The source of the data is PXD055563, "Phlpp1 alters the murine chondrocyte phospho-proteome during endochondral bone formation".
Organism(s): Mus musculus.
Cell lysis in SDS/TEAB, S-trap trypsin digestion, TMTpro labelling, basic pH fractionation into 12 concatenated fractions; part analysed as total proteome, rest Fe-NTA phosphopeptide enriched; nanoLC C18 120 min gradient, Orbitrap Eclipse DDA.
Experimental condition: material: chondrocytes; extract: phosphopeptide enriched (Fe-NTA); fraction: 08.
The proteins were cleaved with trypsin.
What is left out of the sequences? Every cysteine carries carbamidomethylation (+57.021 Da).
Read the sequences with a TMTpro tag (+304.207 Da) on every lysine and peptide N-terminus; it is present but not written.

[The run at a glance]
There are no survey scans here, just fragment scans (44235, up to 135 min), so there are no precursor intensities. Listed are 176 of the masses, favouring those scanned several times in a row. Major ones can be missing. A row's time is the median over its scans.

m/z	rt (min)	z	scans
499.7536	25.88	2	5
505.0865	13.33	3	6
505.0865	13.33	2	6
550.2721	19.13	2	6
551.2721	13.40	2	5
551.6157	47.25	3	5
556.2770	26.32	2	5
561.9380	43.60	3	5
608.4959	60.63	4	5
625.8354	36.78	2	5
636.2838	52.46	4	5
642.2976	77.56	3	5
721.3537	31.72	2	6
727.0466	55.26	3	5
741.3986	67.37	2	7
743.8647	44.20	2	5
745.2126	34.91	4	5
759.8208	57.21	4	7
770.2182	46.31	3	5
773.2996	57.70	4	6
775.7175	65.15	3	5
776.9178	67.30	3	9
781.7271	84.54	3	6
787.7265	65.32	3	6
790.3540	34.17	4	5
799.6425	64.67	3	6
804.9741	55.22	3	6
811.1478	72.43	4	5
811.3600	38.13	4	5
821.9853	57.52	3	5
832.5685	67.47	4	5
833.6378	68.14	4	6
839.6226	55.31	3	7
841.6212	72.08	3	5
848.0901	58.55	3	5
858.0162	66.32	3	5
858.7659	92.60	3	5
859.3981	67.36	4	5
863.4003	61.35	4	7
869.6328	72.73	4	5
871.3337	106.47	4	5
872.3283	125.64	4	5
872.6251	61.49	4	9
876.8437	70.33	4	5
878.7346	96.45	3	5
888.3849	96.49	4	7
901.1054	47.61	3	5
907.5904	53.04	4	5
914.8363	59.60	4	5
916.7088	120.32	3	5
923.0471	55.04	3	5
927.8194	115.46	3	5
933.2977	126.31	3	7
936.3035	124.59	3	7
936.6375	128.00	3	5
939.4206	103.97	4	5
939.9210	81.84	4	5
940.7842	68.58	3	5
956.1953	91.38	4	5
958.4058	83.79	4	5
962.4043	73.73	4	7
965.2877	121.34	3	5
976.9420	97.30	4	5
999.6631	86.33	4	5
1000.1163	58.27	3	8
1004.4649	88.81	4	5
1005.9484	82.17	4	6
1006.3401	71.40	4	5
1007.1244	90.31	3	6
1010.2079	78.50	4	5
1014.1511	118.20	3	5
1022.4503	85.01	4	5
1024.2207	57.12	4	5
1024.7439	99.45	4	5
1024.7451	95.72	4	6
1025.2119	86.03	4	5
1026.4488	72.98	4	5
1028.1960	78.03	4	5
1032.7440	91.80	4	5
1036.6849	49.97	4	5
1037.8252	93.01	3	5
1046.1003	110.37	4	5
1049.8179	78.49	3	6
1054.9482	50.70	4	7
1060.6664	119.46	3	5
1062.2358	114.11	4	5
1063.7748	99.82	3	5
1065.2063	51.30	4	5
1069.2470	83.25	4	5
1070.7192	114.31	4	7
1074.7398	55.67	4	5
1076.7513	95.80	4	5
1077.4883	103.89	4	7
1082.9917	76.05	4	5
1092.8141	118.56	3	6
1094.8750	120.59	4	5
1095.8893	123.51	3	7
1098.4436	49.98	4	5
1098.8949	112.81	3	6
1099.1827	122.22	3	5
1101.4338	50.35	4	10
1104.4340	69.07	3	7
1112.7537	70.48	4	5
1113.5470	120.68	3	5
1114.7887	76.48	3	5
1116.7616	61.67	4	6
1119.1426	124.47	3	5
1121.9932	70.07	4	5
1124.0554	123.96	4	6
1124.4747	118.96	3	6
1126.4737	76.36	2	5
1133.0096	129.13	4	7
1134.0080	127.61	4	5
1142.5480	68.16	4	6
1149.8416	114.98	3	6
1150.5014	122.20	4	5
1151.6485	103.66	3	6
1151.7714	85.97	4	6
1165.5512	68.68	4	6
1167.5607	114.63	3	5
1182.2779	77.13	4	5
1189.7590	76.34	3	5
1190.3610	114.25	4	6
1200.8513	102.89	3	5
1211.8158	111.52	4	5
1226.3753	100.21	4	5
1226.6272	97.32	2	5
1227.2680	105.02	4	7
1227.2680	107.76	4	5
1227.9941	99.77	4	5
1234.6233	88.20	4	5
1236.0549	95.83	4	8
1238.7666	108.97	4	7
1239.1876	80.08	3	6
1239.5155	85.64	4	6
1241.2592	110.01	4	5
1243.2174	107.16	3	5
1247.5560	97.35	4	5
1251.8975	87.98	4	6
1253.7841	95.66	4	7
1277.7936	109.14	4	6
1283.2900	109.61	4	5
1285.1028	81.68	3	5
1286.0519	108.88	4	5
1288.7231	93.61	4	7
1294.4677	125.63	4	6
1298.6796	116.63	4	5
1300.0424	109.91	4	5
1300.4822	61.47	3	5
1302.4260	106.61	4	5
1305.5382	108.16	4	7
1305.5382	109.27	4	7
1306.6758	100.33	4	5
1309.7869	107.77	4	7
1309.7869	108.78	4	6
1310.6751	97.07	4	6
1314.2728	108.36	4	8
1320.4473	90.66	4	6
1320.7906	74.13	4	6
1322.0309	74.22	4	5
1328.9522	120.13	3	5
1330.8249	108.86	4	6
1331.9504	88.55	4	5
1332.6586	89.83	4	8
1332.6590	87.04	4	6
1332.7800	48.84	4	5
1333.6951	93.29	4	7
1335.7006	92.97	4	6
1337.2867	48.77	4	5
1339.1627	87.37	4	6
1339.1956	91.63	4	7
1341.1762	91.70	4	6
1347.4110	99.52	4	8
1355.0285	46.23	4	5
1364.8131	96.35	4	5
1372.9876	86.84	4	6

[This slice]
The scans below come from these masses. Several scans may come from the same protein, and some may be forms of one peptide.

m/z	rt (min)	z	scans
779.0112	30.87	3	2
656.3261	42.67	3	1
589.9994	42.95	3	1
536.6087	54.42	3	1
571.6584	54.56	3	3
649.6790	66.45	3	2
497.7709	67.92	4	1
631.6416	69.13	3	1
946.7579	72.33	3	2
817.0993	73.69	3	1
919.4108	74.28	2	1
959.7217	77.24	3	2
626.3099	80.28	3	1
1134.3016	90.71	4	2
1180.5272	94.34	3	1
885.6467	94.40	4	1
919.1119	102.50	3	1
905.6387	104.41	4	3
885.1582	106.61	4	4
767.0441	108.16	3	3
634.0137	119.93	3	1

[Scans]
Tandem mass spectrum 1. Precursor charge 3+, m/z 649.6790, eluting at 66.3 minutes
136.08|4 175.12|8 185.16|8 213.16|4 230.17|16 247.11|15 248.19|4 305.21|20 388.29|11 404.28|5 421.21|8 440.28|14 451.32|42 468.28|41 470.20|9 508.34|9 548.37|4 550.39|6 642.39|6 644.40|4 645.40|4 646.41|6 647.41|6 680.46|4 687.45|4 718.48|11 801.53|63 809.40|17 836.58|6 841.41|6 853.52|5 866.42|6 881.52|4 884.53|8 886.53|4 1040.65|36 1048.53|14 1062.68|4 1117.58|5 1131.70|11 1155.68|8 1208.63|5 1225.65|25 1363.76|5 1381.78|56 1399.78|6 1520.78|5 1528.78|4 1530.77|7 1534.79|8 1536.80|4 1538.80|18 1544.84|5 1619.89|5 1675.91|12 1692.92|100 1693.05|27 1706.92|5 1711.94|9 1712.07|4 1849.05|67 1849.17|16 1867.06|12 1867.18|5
Candidate peptides:
* YPEDGLS[Phospho]PPKR, probability 0.99
Source protein: Bromodomain adjacent to zinc finger domain protein 2A (Baz2a, Q91YE5)
Peak labels:
ion	m/z
Imm-Y	136.08
y1	175.12
whole tag	305.21
a1	440.28
b1	468.28
y3-NH3	687.45
y4	801.53
b4	809.40
b5	866.42
y7-H3PO4	1040.65
b7-H3PO4	1048.53
y8-H3PO4	1155.68
y10-H3PO4	1381.78

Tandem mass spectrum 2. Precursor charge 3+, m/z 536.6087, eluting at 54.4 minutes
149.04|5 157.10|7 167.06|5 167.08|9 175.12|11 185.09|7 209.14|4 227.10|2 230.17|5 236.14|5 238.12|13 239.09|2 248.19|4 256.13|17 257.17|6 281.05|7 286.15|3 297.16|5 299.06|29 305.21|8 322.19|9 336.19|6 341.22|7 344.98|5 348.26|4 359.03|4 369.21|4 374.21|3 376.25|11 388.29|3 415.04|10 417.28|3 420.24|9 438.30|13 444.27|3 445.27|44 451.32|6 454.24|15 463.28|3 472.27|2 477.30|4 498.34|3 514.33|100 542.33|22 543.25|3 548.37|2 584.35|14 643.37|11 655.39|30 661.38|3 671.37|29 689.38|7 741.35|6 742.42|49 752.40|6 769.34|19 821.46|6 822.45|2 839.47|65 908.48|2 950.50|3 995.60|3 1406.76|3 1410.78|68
Candidate peptides:
* AS[Phospho]PEPSALPAQR, probability 0.99
Source protein: Membrane-associated phosphatidylinositol transfer protein 1 (Pitpnm1, O35954)
Peak labels:
ion	m/z
int. PS-CO	157.10
int. PS-H2O	167.08
y1	175.12
int. PS	185.09
int. PE	227.10
y4²⁺	236.14
int. PSA-H2O	238.12
int. PSA	256.13
y2-NH3	286.15
int. PAQ	297.16
whole tag	305.21
a1	348.26
int. PSAL	369.21
y3	374.21
b1	376.25
y8²⁺	420.24
b2-H3PO4	445.27
y4-NH3	454.24
b3-H3PO4	542.33
b2	543.25
y5	584.35
y6	655.39
b4-H3PO4	671.37
a4	741.35
y7	742.42
b4	769.34
y8-H2O	821.46
y8-NH3	822.45
y8	839.47
y9-H2O	950.50

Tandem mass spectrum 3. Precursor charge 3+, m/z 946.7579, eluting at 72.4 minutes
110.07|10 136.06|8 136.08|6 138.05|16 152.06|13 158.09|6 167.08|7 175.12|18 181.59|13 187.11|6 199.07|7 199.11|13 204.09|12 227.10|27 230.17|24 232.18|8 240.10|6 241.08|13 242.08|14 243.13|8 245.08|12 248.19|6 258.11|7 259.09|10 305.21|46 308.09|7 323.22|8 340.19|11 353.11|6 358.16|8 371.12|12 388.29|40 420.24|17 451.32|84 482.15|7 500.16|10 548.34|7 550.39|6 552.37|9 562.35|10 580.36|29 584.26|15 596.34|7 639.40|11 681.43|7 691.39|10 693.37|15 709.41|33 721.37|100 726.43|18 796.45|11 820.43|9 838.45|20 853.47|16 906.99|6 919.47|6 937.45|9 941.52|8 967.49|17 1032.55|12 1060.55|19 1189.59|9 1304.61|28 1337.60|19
Candidate peptides:
* FSGISGCS[Phospho]DGASQ[Deamidated]EEGSASSTK, probability 0.85
* anything else, probability 0.15
Source protein: Rapamycin-insensitive companion of mTOR (Rictor, Q6QI06)
Peak labels:
ion	m/z
whole tag	305.21
y1	451.32
y2	552.37
b3	596.34
y3	639.40
y4	726.43
b5	796.45
b6	853.47
y7	941.52

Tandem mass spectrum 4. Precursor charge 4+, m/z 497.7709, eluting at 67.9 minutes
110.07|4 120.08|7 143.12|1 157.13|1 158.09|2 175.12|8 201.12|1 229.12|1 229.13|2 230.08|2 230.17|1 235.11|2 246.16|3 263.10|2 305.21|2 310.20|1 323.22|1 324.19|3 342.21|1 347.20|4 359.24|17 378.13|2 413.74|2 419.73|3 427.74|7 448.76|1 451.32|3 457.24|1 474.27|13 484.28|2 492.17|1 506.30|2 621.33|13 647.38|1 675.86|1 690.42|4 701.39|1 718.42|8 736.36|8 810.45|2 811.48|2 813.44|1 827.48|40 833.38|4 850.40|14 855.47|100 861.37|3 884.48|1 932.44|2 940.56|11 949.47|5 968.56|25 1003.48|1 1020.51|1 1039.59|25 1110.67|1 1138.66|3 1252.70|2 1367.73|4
Candidate peptides:
* RGEAHLAVNDFDLAR, probability 0.99
Source protein: Peptidyl-prolyl cis-trans isomerase FKBP4 (Fkbp4, P30416)
Peak labels:
ion	m/z
Imm-H	110.07
Imm-F	120.08
y1-NH3	158.09
y1	175.12
int. DL-CO	201.12
int. DL	229.12
y2-NH3	229.13
int. ND	230.08
int. DF-CO	235.11
y2	246.16
int. DF	263.10
whole tag	305.21
b3²⁺	324.19
y3-NH3	342.21
b7³⁺	347.20
y3	359.24
int. DFD	378.13
b5-NH3²⁺	419.73
y4-NH3	457.24
y4	474.27
int. NDFD	492.17
y5	621.33
b3	647.38
b10-NH3²⁺	675.86
a4	690.42
b4-NH3	701.39
b4	718.42
y6	736.36
a5	827.48
y7-NH3	833.38
y7	850.40
b5	855.47
y8-NH3	932.44
a6	940.56
y8	949.47
b6	968.56
y9-NH3	1003.48
y9	1020.51
b7	1039.59
a8	1110.67
b8	1138.66
b9	1252.70
b10	1367.73

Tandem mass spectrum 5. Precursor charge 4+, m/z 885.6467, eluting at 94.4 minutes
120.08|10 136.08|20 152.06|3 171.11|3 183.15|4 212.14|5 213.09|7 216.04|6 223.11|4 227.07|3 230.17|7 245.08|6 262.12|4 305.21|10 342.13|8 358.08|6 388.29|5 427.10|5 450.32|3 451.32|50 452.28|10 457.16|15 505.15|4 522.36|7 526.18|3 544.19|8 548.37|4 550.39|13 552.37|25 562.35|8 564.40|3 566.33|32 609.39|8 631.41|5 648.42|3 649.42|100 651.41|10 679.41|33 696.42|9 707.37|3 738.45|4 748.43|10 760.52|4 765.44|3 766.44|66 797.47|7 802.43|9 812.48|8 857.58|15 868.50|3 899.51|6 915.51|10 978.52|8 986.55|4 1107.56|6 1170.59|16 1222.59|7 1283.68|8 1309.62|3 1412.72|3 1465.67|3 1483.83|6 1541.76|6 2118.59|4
Candidate peptides:
* FNISPDEDSS[Phospho]SYSSNSDFNYSYPTK, probability 0.25
* FNISPDEDSSS[Phospho]YSSNSDFNYSYPTK, probability 0.15
* FNISPDEDSSSYS[Phospho]SNSDFNYSYPTK, probability 0.15
* FNISPDEDSSSYSSNS[Phospho]DFNYSYPTK, probability 0.15
* anything else, probability 0.30
Source protein: Sodium-coupled neutral amino acid symporter 2 (Slc38a2, Q8CFE6), if the peptide is right
Peak labels (best match):
ion	m/z
Imm-F	120.08
Imm-Y	136.08
int. PD	213.09
int. DE-H2O	227.07
int. DE	245.08
int. FN	262.12
whole tag	305.21
int. PDE	342.13
y1	451.32
b1	452.28
int. PDED	457.16
int. PDEDS	544.19
y2	552.37
b2	566.33
y3-H2O	631.41
y3	649.42
a3	651.41
b3	679.41
a4	738.45
b4-H2O	748.43
b4	766.44
y4	812.48
y5	899.51
b6	978.52
b7	1107.56
b8	1222.59
b9	1309.62
b11-H3PO4	1465.67

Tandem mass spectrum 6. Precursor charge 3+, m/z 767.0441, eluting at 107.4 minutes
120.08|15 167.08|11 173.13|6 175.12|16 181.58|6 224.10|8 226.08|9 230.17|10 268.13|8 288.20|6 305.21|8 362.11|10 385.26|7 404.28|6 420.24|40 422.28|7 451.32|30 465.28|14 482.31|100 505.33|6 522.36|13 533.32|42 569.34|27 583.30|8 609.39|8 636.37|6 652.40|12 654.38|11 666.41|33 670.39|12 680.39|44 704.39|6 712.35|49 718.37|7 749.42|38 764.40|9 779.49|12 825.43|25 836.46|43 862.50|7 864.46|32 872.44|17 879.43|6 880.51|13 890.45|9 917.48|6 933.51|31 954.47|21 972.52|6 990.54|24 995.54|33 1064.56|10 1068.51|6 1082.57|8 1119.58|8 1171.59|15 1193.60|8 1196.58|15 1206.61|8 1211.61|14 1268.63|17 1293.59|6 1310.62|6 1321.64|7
Candidate peptides:
* DLFSLDSEGPS[Phospho]PTSPPLR, probability 0.95
Source protein: PAXIP1-associated glutamate-rich protein 1A (Pagr1a, Q99L02)
Peak labels:
ion	m/z
Imm-F	120.08
y1	175.12
y2	288.20
whole tag	305.21
int. PS[Phospho]P	362.11
y3	385.26
b1	420.24
y4-NH3	465.28
y4	482.31
a2	505.33
b2	533.32
y5	569.34
a3	652.40
y6	670.39
b3	680.39
b4-H2O	749.42
y8-H3PO4	836.46
b5-H2O	862.50
b5	880.51
y9-H3PO4	933.51
y10-H3PO4	990.54
b6	995.54
b7-H2O	1064.56
b7	1082.57
y11-H3PO4	1119.58
b8-H2O	1193.60
y12-H3PO4	1206.61
b8	1211.61
b9	1268.63
y13-H3PO4	1321.64

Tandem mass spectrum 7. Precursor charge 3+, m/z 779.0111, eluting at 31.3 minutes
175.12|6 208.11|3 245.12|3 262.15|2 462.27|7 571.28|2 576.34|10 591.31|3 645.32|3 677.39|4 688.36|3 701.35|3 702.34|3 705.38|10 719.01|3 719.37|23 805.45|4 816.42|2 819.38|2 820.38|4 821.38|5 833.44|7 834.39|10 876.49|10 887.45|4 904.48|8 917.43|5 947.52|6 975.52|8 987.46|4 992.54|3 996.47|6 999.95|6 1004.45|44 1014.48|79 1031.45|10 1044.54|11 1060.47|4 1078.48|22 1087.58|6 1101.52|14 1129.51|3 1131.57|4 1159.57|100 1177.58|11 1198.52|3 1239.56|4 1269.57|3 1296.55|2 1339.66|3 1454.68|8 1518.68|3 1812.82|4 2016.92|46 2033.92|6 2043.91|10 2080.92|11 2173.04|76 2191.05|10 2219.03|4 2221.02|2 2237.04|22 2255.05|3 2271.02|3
Candidate peptides:
* RDEQAAS[Phospho]DPM[Oxidation]DQETVSR, probability 0.99
Source protein: Protein MON2 homolog (Mon2, Q80TL7)
Peak labels:
ion	m/z
y1	175.12
y2-NH3	245.12
y2	262.15
y4	462.27
b2	576.34
y5	591.31
a3	677.39
b3-NH3	688.36
y6-H2O	701.35
y6-NH3	702.34
b3	705.38
y6	719.37
a4	805.45
b4-NH3	816.42
b4	833.44
y7	834.39
a5	876.49
b5-NH3	887.45
b5	904.48
y8-CH4SO	917.43
a6	947.52
b6	975.52
y9-CH4SO	1014.48
b7-H3PO4	1044.54
y9-H2O	1060.47
y9	1078.48
y10-CH4SO	1129.51
b8-H3PO4	1159.57
b11-H3PO4	1518.68

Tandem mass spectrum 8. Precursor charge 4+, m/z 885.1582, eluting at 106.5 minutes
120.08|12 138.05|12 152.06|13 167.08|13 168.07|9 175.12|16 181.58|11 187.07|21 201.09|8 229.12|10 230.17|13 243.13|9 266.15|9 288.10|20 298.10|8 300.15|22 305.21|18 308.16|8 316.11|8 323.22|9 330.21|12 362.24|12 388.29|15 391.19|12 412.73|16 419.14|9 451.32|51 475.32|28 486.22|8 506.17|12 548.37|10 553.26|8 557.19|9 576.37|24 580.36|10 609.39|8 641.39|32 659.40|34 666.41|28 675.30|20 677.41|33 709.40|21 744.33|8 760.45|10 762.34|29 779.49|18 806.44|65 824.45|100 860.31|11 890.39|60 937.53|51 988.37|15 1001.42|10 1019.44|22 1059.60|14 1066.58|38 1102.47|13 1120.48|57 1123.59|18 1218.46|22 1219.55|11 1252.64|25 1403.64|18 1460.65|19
Candidate peptides:
* GITTM[Oxidation]IEGELGEVEAEGPSVTEGASSQS[Phospho]SER, probability 0.70
* GITTM[Oxidation]IEGELGEVEAEGPSVTEGASS[Phospho]QSSER, probability 0.25
Source protein: Protein MON2 homolog (Mon2, Q80TL7)
Peak labels (best match):
ion	m/z
y1	175.12
int. EG	187.07
int. EA	201.09
int. EV	229.12
int. IE	243.13
int. EGE-H2O	298.10
int. IEG	300.15
whole tag	305.21
int. EGE	316.11
b1	362.24
y3	391.19
b2	475.32
a3	548.37
b3	576.37
b4-H2O	659.40
y6-H3PO4	675.30
b4	677.41
b5-CH4SO	760.45
y7-H3PO4	762.34
b5-H2O	806.44
b5	824.45
y7	860.31
y9-H3PO4	890.39
b6	937.53
y9	988.37
y10-H3PO4	1019.44
b8-CH4SO	1059.60
b7	1066.58
y11-H3PO4	1120.48
b8	1123.59
y11	1218.46
y12-H3PO4	1219.55
b9	1252.64
y14-H3PO4	1403.64
y15-H3PO4	1460.65

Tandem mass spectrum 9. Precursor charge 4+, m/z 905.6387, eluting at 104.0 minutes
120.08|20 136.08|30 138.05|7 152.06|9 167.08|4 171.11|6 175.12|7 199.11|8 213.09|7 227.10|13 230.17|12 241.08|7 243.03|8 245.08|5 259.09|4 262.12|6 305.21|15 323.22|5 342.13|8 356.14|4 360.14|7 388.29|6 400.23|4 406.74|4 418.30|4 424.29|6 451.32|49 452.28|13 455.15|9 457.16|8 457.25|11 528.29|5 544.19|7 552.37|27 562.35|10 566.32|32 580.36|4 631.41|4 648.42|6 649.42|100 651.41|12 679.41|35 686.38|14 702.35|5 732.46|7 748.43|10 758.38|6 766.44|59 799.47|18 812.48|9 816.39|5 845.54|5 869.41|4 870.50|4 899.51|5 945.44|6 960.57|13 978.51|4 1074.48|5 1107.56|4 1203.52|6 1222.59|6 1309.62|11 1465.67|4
Candidate peptides:
* FNISPDEDSS[Phospho]SYS[Phospho]SNSDFNYSYPTK, probability 0.05
* FNISPDEDSS[Phospho]SYSS[Phospho]NSDFNYSYPTK, probability 0.05
* FNISPDEDSS[Phospho]SYSSNS[Phospho]DFNYSYPTK, probability 0.05
* FNISPDEDSSS[Phospho]YS[Phospho]SNSDFNYSYPTK, probability 0.05
* anything else, probability 0.80
Source protein: Sodium-coupled neutral amino acid symporter 2 (Slc38a2, Q8CFE6), if the peptide is right
Peak labels (best match):
ion	m/z
Imm-F	120.08
Imm-Y	136.08
int. PT-CO	171.11
int. PT	199.11
int. PD	213.09
int. DE	245.08
int. FN	262.12
whole tag	305.21
int. PDE	342.13
y4²⁺	406.74
a1	424.29
y1	451.32
b1	452.28
int. PDED	457.16
int. PDEDS	544.19
y2	552.37
b2	566.32
y3-H2O	631.41
y3	649.42
a3	651.41
b3	679.41
b4-H2O	748.43
b4	766.44
y4	812.48
y5	899.51
b6	978.51
b7	1107.56
b8	1222.59
b9	1309.62
b11-H3PO4	1465.67

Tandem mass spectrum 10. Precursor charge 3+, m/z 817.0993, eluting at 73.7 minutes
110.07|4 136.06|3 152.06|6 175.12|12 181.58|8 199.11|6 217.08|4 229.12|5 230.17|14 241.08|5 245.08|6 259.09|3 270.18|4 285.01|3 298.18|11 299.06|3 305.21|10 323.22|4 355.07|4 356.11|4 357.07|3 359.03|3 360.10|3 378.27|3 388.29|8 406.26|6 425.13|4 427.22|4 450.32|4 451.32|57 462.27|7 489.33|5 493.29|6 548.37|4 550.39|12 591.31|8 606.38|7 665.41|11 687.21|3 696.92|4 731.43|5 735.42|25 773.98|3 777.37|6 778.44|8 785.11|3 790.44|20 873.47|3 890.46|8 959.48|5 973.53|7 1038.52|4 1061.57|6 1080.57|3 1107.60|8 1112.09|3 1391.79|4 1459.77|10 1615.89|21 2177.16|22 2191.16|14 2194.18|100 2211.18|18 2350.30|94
Candidate peptides:
* TSLEPQKS[Phospho]LGEESLSR, probability 0.99
Source protein: 1-phosphatidylinositol 4,5-bisphosphate phosphodiesterase beta-3 (Plcb3, P51432)
Peak labels:
ion	m/z
y1	175.12
whole tag	305.21
a1	378.27
b1	406.26
int. SLEP	427.22
y4	462.27
b2	493.29
y5	591.31
b3	606.38
b7²⁺	696.92
b8-H3PO4²⁺	731.43
b4	735.42
y7	777.37
y13-H3PO4²⁺	873.47
y8	890.46
y9-H3PO4	959.48
y15-H3PO4²⁺	973.53
y10-H3PO4	1391.79

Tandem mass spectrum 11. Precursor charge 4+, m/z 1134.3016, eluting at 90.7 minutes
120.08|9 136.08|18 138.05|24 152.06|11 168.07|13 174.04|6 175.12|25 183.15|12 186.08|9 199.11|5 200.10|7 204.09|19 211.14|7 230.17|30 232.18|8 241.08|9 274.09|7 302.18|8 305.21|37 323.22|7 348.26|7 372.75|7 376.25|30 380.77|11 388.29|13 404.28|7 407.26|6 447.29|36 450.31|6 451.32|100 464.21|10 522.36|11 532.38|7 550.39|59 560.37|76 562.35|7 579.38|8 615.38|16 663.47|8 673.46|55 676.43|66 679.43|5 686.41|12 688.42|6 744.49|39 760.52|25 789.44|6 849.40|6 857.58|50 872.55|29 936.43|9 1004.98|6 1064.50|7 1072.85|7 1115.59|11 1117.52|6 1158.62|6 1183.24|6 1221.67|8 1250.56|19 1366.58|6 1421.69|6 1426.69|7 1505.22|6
Candidate peptides:
* AALLAQYADVT[Phospho]DEEDEADKKDDAGASTANVSSDR, probability 0.65
* AALLAQY[Phospho]ADVTDEEDEADKKDDAGASTANVSSDR, probability 0.25
Source protein: Coiled-coil domain-containing protein 43 (Ccdc43, Q9CR29)
Peak labels (best match):
ion	m/z
Imm-Y	136.08
y1	175.12
int. AGA	200.10
whole tag	305.21
a1	348.26
b1	376.25
b2	447.29
y4	464.21
a3	532.38
b3	560.37
b4	673.46
b5	744.49
y8	849.40
b6	872.55
y9	936.43
y11	1064.50
y16²⁺	1115.59
y12-H2O	1117.52
b9	1221.67
y13	1250.56

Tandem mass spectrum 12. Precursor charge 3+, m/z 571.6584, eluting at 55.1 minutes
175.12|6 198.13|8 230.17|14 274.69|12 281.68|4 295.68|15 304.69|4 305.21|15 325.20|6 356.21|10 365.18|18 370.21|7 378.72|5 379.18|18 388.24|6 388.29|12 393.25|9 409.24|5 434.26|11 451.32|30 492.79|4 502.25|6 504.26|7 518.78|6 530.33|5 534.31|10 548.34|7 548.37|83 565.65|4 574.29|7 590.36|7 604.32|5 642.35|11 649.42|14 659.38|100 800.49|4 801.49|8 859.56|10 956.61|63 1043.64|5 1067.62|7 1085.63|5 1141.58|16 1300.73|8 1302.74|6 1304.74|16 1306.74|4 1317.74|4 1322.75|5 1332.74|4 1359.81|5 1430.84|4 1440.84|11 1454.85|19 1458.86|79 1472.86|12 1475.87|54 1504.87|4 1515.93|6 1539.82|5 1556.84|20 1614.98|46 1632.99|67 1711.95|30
Candidate peptides:
* ERS[Phospho]PPLTPK, probability 0.99
Source protein: Jouberin (Ahi1, Q8K3E5)
Peak labels:
ion	m/z
y2²⁺	274.69
b2²⁺	295.68
whole tag	305.21
b4-H3PO4²⁺	378.72
b3²⁺	379.18
int. PPLT	409.24
b1	434.26
y1	451.32
b7-H3PO4²⁺	534.31
y2	548.37
precursor-H2O³⁺	565.65
b7-H2O²⁺	574.29
b2	590.36
y3	649.42
b3-H3PO4	659.38
y5	859.56
y6	956.61
b7-H3PO4	1067.62

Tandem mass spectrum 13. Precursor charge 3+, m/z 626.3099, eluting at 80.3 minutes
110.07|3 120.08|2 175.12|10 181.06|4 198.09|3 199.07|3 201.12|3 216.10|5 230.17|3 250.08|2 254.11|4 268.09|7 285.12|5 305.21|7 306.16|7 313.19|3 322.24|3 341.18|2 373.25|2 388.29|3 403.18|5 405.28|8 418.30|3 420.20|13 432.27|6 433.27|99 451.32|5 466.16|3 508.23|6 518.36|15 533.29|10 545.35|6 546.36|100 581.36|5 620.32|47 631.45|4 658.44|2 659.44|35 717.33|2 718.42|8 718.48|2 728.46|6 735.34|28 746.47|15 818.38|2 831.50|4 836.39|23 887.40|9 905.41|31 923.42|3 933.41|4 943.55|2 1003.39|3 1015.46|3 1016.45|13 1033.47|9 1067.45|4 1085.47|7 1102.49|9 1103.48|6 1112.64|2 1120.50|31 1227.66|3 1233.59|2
Candidate peptides:
* QILSQS[Phospho]TDSLNMR, probability 0.95
Source protein: Rho guanine nucleotide exchange factor 2 (Arhgef2, Q60875)
Peak labels:
ion	m/z
y1	175.12
int. SQ-H2O	198.09
int. LS	201.12
int. SQ	216.10
whole tag	305.21
y2	306.16
y3-NH3	403.18
a1	405.28
y3	420.20
b1	433.27
a2	518.36
y4	533.29
b2	546.36
y5	620.32
a3	631.45
b3	659.44
y6-H2O	717.33
a4	718.48
b4-H2O	728.46
y6	735.34
b4	746.47
y7-H2O	818.38
y7	836.39
y8-H3PO4	905.41
b6-H3PO4	943.55
y8	1003.39
y9-H3PO4	1033.47
y10-H3PO4	1120.50
y11-H3PO4	1233.59

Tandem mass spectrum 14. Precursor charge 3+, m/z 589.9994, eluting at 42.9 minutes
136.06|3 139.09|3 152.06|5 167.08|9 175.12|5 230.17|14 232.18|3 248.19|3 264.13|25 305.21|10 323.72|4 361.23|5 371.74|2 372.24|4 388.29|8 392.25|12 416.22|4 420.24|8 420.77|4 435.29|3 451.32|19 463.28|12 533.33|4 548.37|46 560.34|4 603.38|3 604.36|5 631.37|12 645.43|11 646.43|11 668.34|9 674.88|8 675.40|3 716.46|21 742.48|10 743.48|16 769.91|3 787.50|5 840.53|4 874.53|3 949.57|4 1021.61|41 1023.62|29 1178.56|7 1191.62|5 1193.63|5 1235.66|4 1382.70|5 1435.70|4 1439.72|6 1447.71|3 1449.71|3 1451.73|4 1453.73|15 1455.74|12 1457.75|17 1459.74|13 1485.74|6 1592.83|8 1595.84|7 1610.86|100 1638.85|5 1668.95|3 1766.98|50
Candidate peptides:
* DIAANEENRK, probability 0.90
Source protein: Adapter Sh3bgrl (Sh3bgrl, Q9JJU8)
Peak labels:
ion	m/z
whole tag	305.21
y3²⁺	361.23
a1	392.25
b1	420.24
y1	451.32
b2	533.33
b3	604.36
y9²⁺	674.88
b4	675.40
y8	1235.66

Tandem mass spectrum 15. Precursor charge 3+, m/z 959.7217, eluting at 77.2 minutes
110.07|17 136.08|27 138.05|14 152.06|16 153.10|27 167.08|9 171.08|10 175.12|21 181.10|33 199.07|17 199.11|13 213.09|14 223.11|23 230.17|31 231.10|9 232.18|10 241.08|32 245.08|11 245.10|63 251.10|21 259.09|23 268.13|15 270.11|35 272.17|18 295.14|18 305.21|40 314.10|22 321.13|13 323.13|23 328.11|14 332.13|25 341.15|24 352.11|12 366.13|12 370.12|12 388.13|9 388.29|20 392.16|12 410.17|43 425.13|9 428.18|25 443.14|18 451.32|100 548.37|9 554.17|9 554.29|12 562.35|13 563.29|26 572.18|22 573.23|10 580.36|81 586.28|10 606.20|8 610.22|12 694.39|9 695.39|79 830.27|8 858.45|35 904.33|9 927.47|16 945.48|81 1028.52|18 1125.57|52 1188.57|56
Candidate peptides: unassigned

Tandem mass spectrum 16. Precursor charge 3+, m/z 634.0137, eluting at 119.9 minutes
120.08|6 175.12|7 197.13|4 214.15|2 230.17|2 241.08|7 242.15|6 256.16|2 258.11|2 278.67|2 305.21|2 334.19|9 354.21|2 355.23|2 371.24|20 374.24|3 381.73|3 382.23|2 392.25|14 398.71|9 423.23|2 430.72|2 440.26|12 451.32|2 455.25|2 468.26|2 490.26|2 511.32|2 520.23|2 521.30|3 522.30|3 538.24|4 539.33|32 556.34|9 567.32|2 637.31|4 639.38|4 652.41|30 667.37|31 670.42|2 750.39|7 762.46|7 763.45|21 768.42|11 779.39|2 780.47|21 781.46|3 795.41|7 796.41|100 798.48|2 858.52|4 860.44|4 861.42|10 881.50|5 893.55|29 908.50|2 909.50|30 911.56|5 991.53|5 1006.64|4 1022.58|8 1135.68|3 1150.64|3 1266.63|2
Candidate peptides:
* SFQEILQIVS[Phospho]PVR, probability 0.99
Source protein: Protein MON2 homolog (Mon2, Q80TL7)
Peak labels:
ion	m/z
Imm-F	120.08
y1	175.12
int. PV	197.13
int. LQ-CO	214.15
int. LQ	242.15
int. QE	258.11
whole tag	305.21
y3-NH3	354.21
int. ILQ	355.23
y3	371.24
b1	392.25
y7-H2O²⁺	430.72
y4-H3PO4	440.26
a2	511.32
y4-H2O	520.23
b2-H2O	521.30
y4	538.24
y5-H3PO4	539.33
y5	637.31
a3	639.38
y6-H3PO4	652.41
b3	667.37
y6	750.39
a4	768.42
b4-NH3	779.39
y7-H3PO4	780.47
b4	796.41
y7-H2O	860.44
y7-NH3	861.42
a5	881.50
y8-H3PO4	893.55
b5	909.50
y8	991.53
y9-H3PO4	1006.64
b6	1022.58
y10-H3PO4	1135.68
b7	1150.64

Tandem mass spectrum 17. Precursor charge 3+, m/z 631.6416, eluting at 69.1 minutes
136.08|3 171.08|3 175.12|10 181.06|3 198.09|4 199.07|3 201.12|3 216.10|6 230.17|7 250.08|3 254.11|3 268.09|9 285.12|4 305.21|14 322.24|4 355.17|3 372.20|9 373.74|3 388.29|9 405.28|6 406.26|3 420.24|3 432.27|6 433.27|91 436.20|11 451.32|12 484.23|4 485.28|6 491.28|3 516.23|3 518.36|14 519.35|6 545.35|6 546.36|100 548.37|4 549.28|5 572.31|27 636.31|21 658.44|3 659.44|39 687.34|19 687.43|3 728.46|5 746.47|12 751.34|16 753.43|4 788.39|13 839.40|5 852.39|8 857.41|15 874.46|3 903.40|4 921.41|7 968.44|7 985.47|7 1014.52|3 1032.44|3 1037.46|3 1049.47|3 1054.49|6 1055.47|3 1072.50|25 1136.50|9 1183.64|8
Relative to scan 13, the neutral mass is about 16.00 Da heavier. Shared peaks include that scan's b1, b2, b3, b4 and y1. Moved by the same mass: scan 13's y3 to 436.20, y4 to 549.28, y5 to 636.31, y6 to 751.34, y7 to 852.39.
Candidate peptides:
* QILSQS[Phospho]TDSLNM[Oxidation]R, probability 0.95
Source protein: Rho guanine nucleotide exchange factor 2 (Arhgef2, Q60875)
Peak labels:
ion	m/z
y1	175.12
int. SQ-H2O	198.09
int. LS	201.12
int. SQ	216.10
whole tag	305.21
y3-CH4SO	372.20
a1	405.28
b1	433.27
y3	436.20
y4-CH4SO	485.28
a2	518.36
b2	546.36
y4	549.28
y5-CH4SO	572.31
y5	636.31
b3	659.44
y6-CH4SO	687.34
b4-H2O	728.46
b4	746.47
y6	751.34
y7-CH4SO	788.39
y7	852.39
y8-H3PO4	921.41
y9-H3PO4	1049.47
y10-H3PO4	1136.50

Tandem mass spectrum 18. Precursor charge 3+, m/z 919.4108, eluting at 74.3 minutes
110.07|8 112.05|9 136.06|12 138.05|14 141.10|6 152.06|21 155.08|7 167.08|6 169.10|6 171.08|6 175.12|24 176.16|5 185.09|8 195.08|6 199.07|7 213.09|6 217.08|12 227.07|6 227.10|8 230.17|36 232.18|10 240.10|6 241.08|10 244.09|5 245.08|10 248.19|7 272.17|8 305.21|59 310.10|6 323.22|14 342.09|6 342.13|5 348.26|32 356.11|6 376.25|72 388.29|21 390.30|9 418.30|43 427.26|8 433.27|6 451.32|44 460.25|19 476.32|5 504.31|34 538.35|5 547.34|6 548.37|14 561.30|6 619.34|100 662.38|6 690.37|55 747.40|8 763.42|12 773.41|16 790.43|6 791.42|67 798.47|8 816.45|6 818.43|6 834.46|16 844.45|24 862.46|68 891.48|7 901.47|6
Candidate peptides: no reliable match

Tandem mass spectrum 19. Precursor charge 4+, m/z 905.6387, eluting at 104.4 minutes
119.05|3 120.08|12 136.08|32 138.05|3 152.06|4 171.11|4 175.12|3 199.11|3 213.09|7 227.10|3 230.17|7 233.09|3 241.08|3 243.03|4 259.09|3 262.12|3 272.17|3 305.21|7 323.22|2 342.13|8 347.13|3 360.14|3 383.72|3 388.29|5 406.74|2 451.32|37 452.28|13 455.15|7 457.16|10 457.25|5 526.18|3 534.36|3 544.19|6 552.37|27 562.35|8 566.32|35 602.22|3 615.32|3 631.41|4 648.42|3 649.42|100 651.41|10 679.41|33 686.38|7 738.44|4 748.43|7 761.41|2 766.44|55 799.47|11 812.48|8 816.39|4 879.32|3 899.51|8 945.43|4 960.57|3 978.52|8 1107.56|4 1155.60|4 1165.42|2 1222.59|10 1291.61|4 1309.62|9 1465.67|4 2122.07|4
Candidate peptides:
* FNISPDEDSSS[Phospho]YS[Phospho]SNSDFNYSYPTK, probability 0.10
* FNISPDEDSSS[Phospho]YSS[Phospho]NSDFNYSYPTK, probability 0.05
* FNISPDEDSSS[Phospho]YSSNS[Phospho]DFNYSYPTK, probability 0.05
* FNISPDEDSS[Phospho]SYS[Phospho]SNSDFNYSYPTK, probability 0.05
* anything else, probability 0.75
Source protein: Sodium-coupled neutral amino acid symporter 2 (Slc38a2, Q8CFE6), if the peptide is right
Peak labels (best match):
ion	m/z
Imm-F	120.08
Imm-Y	136.08
int. PT-CO	171.11
int. PT	199.11
int. PD	213.09
int. FN	262.12
whole tag	305.21
int. PDE	342.13
y4²⁺	406.74
y1	451.32
b1	452.28
int. PDED	457.16
y2-H2O	534.36
int. PDEDS	544.19
y2	552.37
b2	566.32
y3-H2O	631.41
y3	649.42
a3	651.41
b3	679.41
a4	738.44
b4-H2O	748.43
b4	766.44
y4	812.48
y5	899.51
b6	978.52
b7	1107.56
b8	1222.59
b9-H2O	1291.61
b9	1309.62
b11-H3PO4	1465.67

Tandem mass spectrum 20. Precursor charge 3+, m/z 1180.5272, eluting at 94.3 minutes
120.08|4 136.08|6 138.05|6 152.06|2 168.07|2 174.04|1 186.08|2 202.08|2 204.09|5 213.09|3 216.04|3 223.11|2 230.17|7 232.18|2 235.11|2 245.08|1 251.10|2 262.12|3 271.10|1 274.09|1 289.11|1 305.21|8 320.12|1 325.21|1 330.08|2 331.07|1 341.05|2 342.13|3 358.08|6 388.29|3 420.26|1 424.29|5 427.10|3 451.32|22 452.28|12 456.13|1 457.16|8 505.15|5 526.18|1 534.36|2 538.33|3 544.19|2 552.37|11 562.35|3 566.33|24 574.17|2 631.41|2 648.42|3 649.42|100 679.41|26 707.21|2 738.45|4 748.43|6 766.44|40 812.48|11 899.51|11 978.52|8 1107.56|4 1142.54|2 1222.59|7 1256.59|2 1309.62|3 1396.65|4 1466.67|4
Candidate peptides:
* FNISPDEDSSSYSSNSDFNY[Phospho]SYPTK, probability 0.95
Source protein: Sodium-coupled neutral amino acid symporter 2 (Slc38a2, Q8CFE6)
Peak labels:
ion	m/z
Imm-F	120.08
Imm-Y	136.08
int. SN	202.08
int. PD	213.09
Imm-Y(ph)	216.04
int. SY-CO	223.11
int. DE	245.08
int. SY	251.10
int. FN	262.12
int. SSN-H2O	271.10
int. SSN	289.11
whole tag	305.21
y3²⁺	325.21
int. NY[Phospho]-CO	330.08
int. Y[Phospho]S	331.07
int. PDE	342.13
int. NY[Phospho]	358.08
a1	424.29
y1	451.32
b1	452.28
int. PDED	457.16
int. FNY[Phospho]	505.15
y2-H2O	534.36
a2	538.33
int. PDEDS	544.19
y2	552.37
b2	566.33
y3-H2O	631.41
y3	649.42
b3	679.41
a4	738.45
b4-H2O	748.43
b4	766.44
y4	812.48
y5	899.51
b6	978.52
b7	1107.56
y6	1142.54
b8	1222.59
y7	1256.59
b9	1309.62
b10	1396.65

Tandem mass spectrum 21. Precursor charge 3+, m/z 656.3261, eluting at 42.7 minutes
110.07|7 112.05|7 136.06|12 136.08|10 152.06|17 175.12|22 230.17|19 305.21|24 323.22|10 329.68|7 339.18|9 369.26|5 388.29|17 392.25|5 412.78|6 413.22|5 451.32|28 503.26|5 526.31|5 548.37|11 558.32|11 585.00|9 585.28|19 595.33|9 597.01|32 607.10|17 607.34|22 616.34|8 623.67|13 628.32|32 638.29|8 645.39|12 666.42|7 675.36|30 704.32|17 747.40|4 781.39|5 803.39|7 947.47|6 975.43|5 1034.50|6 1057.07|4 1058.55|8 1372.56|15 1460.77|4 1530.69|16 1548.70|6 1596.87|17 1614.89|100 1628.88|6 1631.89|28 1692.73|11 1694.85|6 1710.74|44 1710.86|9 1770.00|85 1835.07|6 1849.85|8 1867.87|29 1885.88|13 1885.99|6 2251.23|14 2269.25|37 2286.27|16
Candidate peptides:
* KSPS[Phospho]ADS[Phospho]IHTR, probability 0.85
* anything else, probability 0.15
Source protein: Phosphatidylinositide phosphatase SAC2 (Inpp5f, Q8CDA1)
Peak labels:
ion	m/z
Imm-H	110.07
y1	175.12
whole tag	305.21
b1²⁺	369.26
b2²⁺	412.78
y3	413.22
y4	526.31
y5-H3PO4	595.33
precursor-H3PO4³⁺	623.67
y7-H3PO4	781.39

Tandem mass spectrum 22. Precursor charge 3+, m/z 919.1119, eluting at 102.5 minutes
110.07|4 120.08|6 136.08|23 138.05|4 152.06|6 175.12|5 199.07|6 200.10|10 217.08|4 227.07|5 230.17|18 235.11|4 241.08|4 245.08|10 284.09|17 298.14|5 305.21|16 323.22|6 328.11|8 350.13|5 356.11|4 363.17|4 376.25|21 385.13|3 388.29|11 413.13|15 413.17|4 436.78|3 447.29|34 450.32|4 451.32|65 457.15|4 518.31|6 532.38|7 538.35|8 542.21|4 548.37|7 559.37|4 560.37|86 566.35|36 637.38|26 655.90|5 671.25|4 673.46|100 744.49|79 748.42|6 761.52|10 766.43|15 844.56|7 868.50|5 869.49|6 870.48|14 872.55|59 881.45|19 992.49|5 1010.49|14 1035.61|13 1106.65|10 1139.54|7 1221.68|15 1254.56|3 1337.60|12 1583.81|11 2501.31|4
Candidate peptides:
* AALLAQYADVT[Phospho]DEEDEADK, probability 0.99
Source protein: Coiled-coil domain-containing protein 43 (Ccdc43, Q9CR29)
Peak labels:
ion	m/z
Imm-Y	136.08
int. AQ	200.10
int. DE-CO	217.08
int. DE-H2O	227.07
int. YA	235.11
int. DE	245.08
whole tag	305.21
int. YAD	350.13
int. AQY	363.17
b1	376.25
b2	447.29
y1	451.32
a3	532.38
b3	560.37
y2	566.35
y3	637.38
b4	673.46
b5	744.49
y4-H2O	748.42
y4	766.43
a6	844.56
b6	872.55
y5	881.45
y6-H2O	992.49
y6	1010.49
b7	1035.61
b8	1106.65
y7	1139.54
b9	1221.68
y8	1254.56
y9-H3PO4	1337.60

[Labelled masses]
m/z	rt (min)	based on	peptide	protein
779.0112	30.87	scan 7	RDEQAAS[Phospho]DPM[Oxidation]DQETVSR	Mon2
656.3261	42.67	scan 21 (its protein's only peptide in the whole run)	KSPS[Phospho]ADS[Phospho]IHTR	Inpp5f (rests on one peptide)
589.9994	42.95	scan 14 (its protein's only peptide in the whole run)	DIAANEENRK	Sh3bgrl (rests on one peptide)
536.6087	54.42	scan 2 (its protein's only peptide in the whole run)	AS[Phospho]PEPSALPAQR	Pitpnm1 (rests on one peptide)
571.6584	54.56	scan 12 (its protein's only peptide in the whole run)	ERS[Phospho]PPLTPK	Ahi1 (rests on one peptide)
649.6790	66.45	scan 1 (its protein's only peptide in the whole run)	YPEDGLS[Phospho]PPKR	Baz2a (rests on one peptide)
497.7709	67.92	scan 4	RGEAHLAVNDFDLAR	Fkbp4
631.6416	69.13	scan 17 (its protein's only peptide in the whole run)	QILSQS[Phospho]TDSLNM[Oxidation]R	Arhgef2 (rests on one peptide)
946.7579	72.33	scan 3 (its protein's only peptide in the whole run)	FSGISGCS[Phospho]DGASQ[Deamidated]EEGSASSTK	Rictor (rests on one peptide)
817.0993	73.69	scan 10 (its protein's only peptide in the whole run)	TSLEPQKS[Phospho]LGEESLSR	Plcb3 (rests on one peptide)
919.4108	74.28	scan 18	unknown	-
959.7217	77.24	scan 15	unknown	-
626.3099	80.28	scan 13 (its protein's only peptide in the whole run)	QILSQS[Phospho]TDSLNMR	Arhgef2 (rests on one peptide)
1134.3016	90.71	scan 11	AALLAQYADVT[Phospho]DEEDEADKKDDAGASTANVSSDR (site uncertain)	Ccdc43
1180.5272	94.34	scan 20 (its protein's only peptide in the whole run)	FNISPDEDSSSYSSNSDFNY[Phospho]SYPTK	Slc38a2 (rests on one peptide)
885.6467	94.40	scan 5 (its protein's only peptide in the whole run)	FNISPDEDSS[Phospho]SYSSNSDFNYSYPTK (only a guess)	Slc38a2, if the peptide is right (rests on one peptide)
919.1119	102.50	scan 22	AALLAQYADVT[Phospho]DEEDEADK	Ccdc43
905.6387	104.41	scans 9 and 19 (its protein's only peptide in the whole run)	FNISPDEDSSS[Phospho]YS[Phospho]SNSDFNYSYPTK (only a guess)	Slc38a2, if the peptide is right (rests on one peptide)
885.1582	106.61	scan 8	GITTM[Oxidation]IEGELGEVEAEGPSVTEGASSQS[Phospho]SER (site uncertain)	Mon2
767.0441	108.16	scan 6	DLFSLDSEGPS[Phospho]PTSPPLR	Pagr1a
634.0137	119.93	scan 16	SFQEILQIVS[Phospho]PVR	Mon2

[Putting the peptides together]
- Scans 7, 8 and 16: 3 peptides of Protein MON2 homolog (Mon2, Q80TL7). These scans cover residues 497-544 and 1166-1178 of its 1715 residues.
- Scans 11 and 22: 2 peptides of Coiled-coil domain-containing protein 43 (Ccdc43, Q9CR29). These scans cover residues 127-160 of its 222 residues.